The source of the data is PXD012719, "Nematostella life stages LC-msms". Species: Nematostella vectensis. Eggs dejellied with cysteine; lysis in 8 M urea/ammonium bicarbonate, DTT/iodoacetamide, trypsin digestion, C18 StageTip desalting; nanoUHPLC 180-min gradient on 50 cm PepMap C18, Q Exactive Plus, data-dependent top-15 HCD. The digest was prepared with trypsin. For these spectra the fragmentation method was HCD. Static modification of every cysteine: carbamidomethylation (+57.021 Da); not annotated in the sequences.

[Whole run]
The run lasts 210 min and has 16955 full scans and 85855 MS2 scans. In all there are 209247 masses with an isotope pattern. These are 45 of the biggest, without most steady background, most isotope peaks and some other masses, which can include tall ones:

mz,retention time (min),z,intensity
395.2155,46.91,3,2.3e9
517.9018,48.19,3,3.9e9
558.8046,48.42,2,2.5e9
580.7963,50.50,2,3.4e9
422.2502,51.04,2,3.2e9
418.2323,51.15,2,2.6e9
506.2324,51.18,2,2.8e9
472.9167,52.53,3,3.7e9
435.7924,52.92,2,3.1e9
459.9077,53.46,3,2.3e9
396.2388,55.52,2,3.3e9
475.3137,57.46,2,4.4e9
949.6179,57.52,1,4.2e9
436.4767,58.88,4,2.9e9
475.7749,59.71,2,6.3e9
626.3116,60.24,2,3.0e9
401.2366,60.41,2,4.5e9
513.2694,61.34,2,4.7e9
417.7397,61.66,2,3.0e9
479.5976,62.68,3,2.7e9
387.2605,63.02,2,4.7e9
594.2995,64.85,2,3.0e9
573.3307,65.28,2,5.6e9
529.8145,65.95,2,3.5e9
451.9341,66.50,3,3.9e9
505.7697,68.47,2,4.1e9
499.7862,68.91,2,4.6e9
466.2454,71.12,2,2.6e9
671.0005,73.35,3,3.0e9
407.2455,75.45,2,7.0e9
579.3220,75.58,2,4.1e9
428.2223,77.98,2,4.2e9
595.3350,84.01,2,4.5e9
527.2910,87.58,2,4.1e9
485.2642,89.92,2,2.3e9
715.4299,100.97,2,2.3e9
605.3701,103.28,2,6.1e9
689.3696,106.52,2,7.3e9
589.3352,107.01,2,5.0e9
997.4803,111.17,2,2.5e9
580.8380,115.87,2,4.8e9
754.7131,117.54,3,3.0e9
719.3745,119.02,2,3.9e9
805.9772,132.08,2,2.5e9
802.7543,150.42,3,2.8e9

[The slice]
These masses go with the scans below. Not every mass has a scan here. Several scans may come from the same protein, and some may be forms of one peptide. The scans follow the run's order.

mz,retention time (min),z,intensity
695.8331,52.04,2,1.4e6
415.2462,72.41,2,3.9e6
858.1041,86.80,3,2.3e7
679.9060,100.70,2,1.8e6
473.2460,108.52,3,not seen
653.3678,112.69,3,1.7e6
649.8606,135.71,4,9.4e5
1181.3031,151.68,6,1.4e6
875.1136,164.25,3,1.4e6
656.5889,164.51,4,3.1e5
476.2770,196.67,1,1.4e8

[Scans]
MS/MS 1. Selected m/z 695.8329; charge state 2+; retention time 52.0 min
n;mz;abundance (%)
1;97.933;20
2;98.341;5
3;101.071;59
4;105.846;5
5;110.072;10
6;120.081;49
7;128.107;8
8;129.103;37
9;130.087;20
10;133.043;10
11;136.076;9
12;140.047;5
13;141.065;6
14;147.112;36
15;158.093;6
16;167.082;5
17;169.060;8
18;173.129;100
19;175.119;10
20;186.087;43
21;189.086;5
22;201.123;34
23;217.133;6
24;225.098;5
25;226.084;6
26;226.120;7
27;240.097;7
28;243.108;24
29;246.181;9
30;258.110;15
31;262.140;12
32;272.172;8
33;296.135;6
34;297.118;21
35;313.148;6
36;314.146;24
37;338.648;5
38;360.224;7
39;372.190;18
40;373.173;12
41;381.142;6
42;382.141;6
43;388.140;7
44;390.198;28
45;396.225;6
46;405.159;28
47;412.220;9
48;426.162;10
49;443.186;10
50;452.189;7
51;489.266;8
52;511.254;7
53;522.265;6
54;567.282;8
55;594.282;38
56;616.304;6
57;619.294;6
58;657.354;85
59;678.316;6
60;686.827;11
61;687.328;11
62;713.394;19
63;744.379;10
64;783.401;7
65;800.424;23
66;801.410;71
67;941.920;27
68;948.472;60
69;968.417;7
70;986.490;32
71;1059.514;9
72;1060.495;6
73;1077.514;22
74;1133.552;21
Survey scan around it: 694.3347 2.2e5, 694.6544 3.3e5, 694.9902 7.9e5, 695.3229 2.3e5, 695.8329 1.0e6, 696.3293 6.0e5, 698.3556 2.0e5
Best hit: ANQEFGSPAVQDK
Match confidence: confident, 99%
Other contenders: nothing close
From: Uncharacterized protein (NEMVEDRAFT_v1g242082, A7S0Z4)
Marked peaks:
m/z 147.112: y1
m/z 262.140: y2
m/z 390.198: y3
m/z 489.266: y4
m/z 657.354: y6
m/z 744.379: y7
m/z 801.410: y8
m/z 948.472: y9
m/z 1077.514: y10
m/z 186.087: b2
m/z 314.146: b3
m/z 443.186: b4
m/z 129.103: y1-H2O
m/z 130.087: y1-NH3
m/z 372.190: y3-H2O
m/z 373.173: y3-NH3
m/z 783.401: y8-H2O
m/z 1059.514: y10-H2O
m/z 1060.495: y10-NH3
m/z 594.282: y11-H2O²⁺
m/z 169.060: b2-NH3
m/z 296.135: b3-H2O
m/z 297.118: b3-NH3
m/z 426.162: b4-NH3
m/z 158.093: a2
m/z 686.827: p-H2O²⁺
m/z 687.328: p-NH3²⁺
m/z 243.108: internal NQ
m/z 313.148: internal GSPA
m/z 396.225: internal PAVQ
m/z 101.071: Q immonium
m/z 120.081: F immonium

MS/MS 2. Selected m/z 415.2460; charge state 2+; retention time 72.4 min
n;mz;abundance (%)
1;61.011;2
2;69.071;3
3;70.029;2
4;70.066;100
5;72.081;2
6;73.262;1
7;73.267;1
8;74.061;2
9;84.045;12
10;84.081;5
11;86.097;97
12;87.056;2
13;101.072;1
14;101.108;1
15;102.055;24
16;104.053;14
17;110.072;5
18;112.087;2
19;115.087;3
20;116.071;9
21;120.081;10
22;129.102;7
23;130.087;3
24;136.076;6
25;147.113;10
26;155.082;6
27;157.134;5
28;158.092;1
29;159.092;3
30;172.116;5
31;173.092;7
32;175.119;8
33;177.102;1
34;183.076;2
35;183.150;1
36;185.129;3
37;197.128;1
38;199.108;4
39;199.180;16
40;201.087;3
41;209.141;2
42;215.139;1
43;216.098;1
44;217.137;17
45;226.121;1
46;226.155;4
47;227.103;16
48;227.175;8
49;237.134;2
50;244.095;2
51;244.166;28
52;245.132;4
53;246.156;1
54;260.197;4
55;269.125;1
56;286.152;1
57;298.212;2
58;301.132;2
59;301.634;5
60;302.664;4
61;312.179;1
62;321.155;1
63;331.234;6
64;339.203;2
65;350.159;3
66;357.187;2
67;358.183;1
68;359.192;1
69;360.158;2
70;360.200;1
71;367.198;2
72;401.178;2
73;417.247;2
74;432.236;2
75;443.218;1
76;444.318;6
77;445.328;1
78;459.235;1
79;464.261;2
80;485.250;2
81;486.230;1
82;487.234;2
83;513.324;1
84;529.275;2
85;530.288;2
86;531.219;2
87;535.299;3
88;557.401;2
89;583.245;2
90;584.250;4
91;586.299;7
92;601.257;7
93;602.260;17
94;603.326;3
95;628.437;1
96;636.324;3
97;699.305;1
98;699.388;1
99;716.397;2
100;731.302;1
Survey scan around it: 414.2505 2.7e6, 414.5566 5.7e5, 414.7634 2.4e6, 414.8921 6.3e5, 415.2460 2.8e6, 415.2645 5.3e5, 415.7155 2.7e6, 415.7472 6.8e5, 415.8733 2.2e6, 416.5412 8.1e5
Best hit: ILMLDPK
Match confidence: fairly confident, 90%
Other contenders: nothing close
From: V-type proton ATPase subunit a (NEMVEDRAFT_v1g234753, A7S1B9)
Marked peaks:
m/z 147.113: y1
m/z 244.166: y2
m/z 359.192: y3
m/z 716.397: y6
m/z 227.175: b2
m/z 129.102: y1-H2O
m/z 130.087: y1-NH3
m/z 226.155: y2-H2O
m/z 199.180: a2
m/z 217.137: internal LM-CO
m/z 245.132: internal LM
m/z 360.158: internal MLD
m/z 70.066: P immonium
m/z 84.081: K-NH3 immonium
m/z 86.097: L/I immonium
m/z 101.108: K immonium
m/z 104.053: M immonium

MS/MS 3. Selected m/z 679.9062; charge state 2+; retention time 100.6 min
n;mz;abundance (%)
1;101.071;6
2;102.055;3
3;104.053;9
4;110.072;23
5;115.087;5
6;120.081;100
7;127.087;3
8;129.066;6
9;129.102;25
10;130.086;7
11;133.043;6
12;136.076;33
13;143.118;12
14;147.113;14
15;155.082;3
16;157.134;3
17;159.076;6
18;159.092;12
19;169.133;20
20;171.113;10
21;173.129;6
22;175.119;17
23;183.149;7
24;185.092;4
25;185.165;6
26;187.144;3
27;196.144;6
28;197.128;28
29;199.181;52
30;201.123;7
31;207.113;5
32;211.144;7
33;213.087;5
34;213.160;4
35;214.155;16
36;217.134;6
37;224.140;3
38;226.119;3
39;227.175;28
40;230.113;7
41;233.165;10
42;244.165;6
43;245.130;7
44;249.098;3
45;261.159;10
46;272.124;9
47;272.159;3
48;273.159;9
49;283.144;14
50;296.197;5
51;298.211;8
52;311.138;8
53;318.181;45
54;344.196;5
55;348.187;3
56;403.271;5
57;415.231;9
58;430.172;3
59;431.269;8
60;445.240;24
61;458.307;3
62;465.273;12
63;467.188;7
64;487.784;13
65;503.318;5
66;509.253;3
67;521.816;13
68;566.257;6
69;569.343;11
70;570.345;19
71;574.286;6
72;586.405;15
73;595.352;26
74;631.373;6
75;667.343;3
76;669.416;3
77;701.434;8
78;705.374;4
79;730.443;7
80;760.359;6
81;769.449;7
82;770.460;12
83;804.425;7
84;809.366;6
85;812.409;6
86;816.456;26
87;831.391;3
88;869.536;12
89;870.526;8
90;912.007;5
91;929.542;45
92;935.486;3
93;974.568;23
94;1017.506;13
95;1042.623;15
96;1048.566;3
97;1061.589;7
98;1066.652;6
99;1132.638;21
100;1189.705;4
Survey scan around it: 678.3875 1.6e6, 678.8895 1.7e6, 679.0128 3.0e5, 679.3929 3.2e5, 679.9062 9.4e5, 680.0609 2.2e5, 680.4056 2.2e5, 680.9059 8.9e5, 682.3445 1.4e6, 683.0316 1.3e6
Best hit: LIASPFVQSLGVK
Match confidence: confident, 99%
Other contenders: nothing close
From: Uncharacterized protein (NEMVEDRAFT_v1g96861, A7RXN1)
Marked peaks:
m/z 147.113: y1
m/z 503.318: y5
m/z 631.373: y6
m/z 730.443: y7
m/z 974.568: y9
m/z 487.784: y9²⁺
m/z 1061.589: y10
m/z 1132.638: y11
m/z 227.175: b2
m/z 298.211: b3
m/z 129.102: y1-H2O
m/z 130.086: y1-NH3
m/z 199.181: a2
m/z 272.159: internal IAS
m/z 344.196: internal PFV
m/z 101.071: Q immonium
m/z 120.081: F immonium
Likely interfering peptide: GLFIIDDKGILR, charge 2, m/z 680.40; its peaks: b2 171.113, y1 175.119, b3 318.181, y4 458.307, y5 586.405, y6 701.434, y7 816.456, y8 929.542, y9 1042.623

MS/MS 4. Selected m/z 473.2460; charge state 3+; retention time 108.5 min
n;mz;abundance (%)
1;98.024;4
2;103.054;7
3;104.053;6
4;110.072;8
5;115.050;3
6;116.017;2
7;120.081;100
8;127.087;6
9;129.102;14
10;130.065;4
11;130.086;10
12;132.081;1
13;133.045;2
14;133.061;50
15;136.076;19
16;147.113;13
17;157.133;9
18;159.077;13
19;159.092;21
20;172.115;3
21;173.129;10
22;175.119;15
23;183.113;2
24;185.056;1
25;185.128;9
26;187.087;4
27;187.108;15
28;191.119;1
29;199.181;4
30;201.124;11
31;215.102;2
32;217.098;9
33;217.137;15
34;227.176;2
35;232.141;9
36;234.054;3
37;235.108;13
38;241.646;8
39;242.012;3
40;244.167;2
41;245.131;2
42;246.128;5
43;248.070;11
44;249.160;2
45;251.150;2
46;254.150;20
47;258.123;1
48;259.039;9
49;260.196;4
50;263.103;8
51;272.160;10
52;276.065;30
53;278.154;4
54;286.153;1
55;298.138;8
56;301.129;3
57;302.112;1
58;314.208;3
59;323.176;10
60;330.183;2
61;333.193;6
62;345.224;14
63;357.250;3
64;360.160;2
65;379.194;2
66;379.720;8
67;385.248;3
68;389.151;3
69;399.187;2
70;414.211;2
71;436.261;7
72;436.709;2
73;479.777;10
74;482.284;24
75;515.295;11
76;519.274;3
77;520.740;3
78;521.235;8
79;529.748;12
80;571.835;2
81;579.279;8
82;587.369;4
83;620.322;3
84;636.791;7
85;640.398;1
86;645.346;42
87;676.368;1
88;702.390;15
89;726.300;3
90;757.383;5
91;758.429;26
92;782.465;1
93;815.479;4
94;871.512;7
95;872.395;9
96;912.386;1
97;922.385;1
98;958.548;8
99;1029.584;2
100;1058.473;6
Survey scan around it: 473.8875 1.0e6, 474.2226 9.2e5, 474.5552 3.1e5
Best hit: DCLASLLYHIGR
Match confidence: confident, 99%
Other contenders: nothing close
From: DED domain-containing protein (NEMVEDRAFT_v1g215101, A7SNU7)
Marked peaks:
m/z 175.119: y1
m/z 232.141: y2
m/z 345.224: y3
m/z 482.284: y4
m/z 241.646: y4²⁺
m/z 645.346: y5
m/z 323.176: y5²⁺
m/z 758.429: y6
m/z 379.720: y6²⁺
m/z 871.512: y7
m/z 436.261: y7²⁺
m/z 958.548: y8
m/z 479.777: y8²⁺
m/z 1029.584: y9
m/z 515.295: y9²⁺
m/z 571.835: y10²⁺
m/z 276.065: b2
m/z 389.151: b3
m/z 248.070: a2
m/z 254.150: internal LAS-H2O
m/z 272.160: internal LAS
m/z 314.208: internal SLL
m/z 385.248: internal LASL
m/z 414.211: internal LYH
m/z 110.072: H immonium
m/z 133.045: C(cam) immonium
m/z 136.076: Y immonium

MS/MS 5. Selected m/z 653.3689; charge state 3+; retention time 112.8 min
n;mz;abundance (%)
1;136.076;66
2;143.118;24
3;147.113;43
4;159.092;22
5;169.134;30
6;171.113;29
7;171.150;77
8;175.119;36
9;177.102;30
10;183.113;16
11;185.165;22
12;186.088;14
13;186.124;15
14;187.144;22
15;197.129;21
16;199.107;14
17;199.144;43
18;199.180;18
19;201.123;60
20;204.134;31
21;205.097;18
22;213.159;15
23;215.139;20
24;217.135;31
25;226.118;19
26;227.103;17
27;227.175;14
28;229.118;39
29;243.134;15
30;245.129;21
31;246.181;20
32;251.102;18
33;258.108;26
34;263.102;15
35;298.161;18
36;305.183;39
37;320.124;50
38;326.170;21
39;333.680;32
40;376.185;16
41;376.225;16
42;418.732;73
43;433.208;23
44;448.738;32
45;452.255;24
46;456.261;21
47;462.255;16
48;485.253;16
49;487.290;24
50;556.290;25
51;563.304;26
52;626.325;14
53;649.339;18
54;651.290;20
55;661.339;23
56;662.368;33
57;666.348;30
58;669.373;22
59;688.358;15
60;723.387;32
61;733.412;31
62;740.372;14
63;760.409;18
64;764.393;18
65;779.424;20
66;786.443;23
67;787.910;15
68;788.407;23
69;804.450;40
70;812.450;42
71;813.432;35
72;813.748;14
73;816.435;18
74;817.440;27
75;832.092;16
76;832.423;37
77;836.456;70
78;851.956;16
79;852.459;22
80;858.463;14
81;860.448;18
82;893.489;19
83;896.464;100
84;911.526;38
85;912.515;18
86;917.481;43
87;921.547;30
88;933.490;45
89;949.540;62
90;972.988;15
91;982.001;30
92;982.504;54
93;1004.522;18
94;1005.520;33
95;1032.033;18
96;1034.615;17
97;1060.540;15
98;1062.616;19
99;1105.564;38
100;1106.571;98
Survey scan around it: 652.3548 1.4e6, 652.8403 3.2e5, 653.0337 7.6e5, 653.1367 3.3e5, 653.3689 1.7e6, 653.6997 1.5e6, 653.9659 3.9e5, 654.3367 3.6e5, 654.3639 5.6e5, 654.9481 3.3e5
Best hit: KSASIPVEVLEAAVTSEVK via the M+1 peak
Match confidence: fairly confident, 90%
Other contenders: nothing close
Marked peaks:
m/z 147.113: y1
m/z 246.181: y2
m/z 462.255: y4
m/z 563.304: y5
m/z 662.368: y6
m/z 733.412: y7
m/z 804.450: y8
m/z 933.490: y9
m/z 487.290: b5
m/z 812.450: b8
m/z 911.526: b9
m/z 456.261: b9²⁺
m/z 786.443: y8-H2O
m/z 199.107: b2-NH3
Likely interfering peptide: RGHIMAIGLIPFYGWVK, charge 3, m/z 653.37; its peaks: b6 666.348, b8 836.456, y7 896.464, b9 949.540

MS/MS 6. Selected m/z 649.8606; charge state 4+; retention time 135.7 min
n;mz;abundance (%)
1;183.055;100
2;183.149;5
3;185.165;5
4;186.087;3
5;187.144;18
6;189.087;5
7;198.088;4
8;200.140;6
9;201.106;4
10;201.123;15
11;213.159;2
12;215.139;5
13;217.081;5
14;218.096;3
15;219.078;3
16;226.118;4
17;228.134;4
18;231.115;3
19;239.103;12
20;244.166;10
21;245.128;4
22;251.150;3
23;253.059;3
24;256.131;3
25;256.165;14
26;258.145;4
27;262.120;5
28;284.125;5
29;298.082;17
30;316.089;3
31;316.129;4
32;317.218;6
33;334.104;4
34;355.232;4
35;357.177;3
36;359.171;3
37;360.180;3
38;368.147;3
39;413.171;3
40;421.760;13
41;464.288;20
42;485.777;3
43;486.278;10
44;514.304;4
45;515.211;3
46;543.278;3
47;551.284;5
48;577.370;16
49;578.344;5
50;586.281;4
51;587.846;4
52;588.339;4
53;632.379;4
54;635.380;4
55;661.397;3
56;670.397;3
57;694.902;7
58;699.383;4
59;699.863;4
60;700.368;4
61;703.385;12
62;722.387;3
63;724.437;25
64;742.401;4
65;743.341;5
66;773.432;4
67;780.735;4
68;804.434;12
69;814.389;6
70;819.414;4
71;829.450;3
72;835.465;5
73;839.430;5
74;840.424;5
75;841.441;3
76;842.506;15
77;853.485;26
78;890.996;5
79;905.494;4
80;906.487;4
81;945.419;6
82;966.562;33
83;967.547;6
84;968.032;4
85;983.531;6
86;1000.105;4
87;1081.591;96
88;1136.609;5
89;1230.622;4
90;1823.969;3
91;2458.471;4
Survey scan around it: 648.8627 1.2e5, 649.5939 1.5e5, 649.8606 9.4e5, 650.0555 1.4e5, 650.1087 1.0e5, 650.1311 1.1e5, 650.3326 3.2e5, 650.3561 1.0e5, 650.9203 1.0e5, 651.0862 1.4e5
Best hit: no peptide assigned

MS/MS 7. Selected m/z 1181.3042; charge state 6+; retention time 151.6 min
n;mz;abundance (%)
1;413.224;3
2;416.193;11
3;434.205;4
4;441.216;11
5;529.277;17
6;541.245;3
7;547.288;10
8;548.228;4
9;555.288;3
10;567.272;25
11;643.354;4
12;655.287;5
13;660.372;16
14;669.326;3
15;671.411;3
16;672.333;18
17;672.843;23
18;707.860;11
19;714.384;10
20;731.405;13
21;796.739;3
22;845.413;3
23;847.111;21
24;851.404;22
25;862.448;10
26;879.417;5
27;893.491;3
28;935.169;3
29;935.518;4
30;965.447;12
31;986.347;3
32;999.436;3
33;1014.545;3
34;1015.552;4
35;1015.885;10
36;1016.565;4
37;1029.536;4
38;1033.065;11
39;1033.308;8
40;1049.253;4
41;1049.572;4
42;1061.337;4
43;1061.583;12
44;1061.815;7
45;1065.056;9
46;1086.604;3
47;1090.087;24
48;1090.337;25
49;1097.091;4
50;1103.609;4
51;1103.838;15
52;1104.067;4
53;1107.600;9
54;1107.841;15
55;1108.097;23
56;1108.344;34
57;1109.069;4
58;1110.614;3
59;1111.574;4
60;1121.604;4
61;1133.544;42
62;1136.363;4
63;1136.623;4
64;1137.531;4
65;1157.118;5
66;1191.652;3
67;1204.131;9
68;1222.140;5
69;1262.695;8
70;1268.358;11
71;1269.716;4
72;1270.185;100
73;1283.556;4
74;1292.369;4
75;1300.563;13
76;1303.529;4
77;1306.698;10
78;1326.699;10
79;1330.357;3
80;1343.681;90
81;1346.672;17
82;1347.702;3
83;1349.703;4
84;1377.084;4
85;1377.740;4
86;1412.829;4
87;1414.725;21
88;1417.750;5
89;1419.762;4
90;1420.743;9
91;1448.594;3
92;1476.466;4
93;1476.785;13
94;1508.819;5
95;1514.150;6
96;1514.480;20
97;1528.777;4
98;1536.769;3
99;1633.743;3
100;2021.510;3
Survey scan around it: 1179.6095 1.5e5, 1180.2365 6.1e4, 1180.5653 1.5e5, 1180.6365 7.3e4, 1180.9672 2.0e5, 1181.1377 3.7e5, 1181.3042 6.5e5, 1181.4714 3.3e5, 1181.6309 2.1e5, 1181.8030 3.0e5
Best hit: unidentified

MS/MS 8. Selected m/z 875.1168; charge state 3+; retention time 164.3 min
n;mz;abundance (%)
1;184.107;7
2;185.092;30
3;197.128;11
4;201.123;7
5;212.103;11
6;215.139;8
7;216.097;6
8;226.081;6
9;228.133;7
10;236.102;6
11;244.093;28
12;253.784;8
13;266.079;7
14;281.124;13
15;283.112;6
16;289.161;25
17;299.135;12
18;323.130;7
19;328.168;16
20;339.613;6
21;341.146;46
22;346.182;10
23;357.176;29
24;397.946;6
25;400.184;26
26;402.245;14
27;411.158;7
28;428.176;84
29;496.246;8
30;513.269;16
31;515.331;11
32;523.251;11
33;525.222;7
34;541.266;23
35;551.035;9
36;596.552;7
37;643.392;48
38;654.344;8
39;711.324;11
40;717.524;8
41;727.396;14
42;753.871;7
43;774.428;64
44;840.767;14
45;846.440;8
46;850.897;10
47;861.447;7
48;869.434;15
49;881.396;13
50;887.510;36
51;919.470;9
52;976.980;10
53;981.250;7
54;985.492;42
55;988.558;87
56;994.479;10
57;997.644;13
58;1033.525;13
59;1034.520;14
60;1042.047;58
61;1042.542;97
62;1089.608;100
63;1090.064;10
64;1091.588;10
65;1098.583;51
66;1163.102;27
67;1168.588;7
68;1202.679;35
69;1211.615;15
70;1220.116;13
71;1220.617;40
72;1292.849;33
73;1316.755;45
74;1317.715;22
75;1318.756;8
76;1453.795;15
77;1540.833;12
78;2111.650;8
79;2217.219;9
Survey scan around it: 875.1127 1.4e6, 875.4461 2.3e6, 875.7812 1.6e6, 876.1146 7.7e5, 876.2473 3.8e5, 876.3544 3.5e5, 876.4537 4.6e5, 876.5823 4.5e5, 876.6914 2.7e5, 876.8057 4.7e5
Best hit: SPNEILNEWSHNLTTLMQLLNR
Match confidence: confident, 99%
Other contenders: nothing close
From: PCI domain-containing protein (NEMVEDRAFT_v1g113443, A7SCN9)
Marked peaks:
m/z 289.161: y2
m/z 402.245: y3
m/z 515.331: y4
m/z 643.392: y5
m/z 774.428: y6
m/z 887.510: y7
m/z 988.558: y8
m/z 1089.608: y9
m/z 1202.679: y10
m/z 1453.795: y12
m/z 727.396: y12²⁺
m/z 1540.833: y13
m/z 985.492: y16²⁺
m/z 1042.047: y17²⁺
m/z 1098.583: y18²⁺
m/z 1163.102: y19²⁺
m/z 1220.116: y20²⁺
m/z 185.092: b2
m/z 299.135: b3
m/z 428.176: b4
m/z 541.266: b5
m/z 654.344: b6
m/z 711.324: b12²⁺
m/z 919.470: y15-H2O²⁺
m/z 976.980: y16-NH3²⁺
m/z 1033.525: y17-NH3²⁺
m/z 1090.064: y18-NH3²⁺
m/z 1211.615: y20-NH3²⁺
m/z 281.124: b3-H2O
m/z 523.251: b5-H2O
m/z 400.184: a4
m/z 513.269: a5
m/z 869.434: p-NH3³⁺
m/z 184.107: internal PN-CO
m/z 197.128: internal LT-H2O
m/z 212.103: internal PN
m/z 215.139: internal LT
m/z 216.097: internal NE-CO
m/z 226.081: internal NE-H2O
m/z 228.133: internal LN
m/z 244.093: internal NE
m/z 341.146: internal PNE
m/z 357.176: internal NEI
m/z 525.222: internal WSHN
m/z 1042.542: y17²⁺ isotope

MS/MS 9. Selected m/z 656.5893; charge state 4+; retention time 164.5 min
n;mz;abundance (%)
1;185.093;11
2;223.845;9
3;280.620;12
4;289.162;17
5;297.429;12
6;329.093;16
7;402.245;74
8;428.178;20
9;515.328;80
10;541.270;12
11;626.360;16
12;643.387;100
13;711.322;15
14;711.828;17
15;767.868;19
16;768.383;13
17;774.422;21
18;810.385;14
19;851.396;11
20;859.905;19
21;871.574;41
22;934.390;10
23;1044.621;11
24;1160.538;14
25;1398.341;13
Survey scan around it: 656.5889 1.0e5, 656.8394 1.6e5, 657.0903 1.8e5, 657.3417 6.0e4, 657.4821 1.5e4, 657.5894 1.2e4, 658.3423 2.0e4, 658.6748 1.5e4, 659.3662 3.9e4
The same neutral mass as scan 8, at another charge and at about the same time. Recurring here: that scan's b4, b5, b12²⁺, y2, y3, y4, y5 and y6.
Best hit: SPNEILNEWSHNLTTLMQLLNR
Match confidence: confident, 99%
Other contenders: nothing close
From: PCI domain-containing protein (NEMVEDRAFT_v1g113443, A7SCN9)
Marked peaks:
m/z 289.162: y2
m/z 402.245: y3
m/z 515.328: y4
m/z 643.387: y5
m/z 774.422: y6
m/z 185.093: b2
m/z 428.178: b4
m/z 541.270: b5
m/z 768.383: b7
m/z 711.322: b12²⁺
m/z 767.868: b13²⁺
m/z 626.360: y5-NH3
m/z 859.905: b15-H2O²⁺
m/z 711.828: b12²⁺ isotope

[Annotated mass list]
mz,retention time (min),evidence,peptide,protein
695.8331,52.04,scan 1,ANQEFGSPAVQDK,Uncharacterized protein (A7S0Z4)
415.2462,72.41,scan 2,ILMLDPK,V-type proton ATPase subunit a (A7S1B9)
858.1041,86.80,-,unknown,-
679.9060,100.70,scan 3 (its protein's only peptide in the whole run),LIASPFVQSLGVK,Uncharacterized protein (A7RXN1) (rests on one peptide)
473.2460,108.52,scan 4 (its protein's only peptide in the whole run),DCLASLLYHIGR,DED domain-containing protein (A7SNU7) (rests on one peptide)
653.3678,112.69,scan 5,KSASIPVEVLEAAVTSEVK via the M+1 peak,-
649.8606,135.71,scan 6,unknown,-
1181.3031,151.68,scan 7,unknown,-
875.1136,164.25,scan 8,SPNEILNEWSHNLTTLMQLLNR,PCI domain-containing protein (A7SCN9)
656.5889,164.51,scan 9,SPNEILNEWSHNLTTLMQLLNR,PCI domain-containing protein (A7SCN9)
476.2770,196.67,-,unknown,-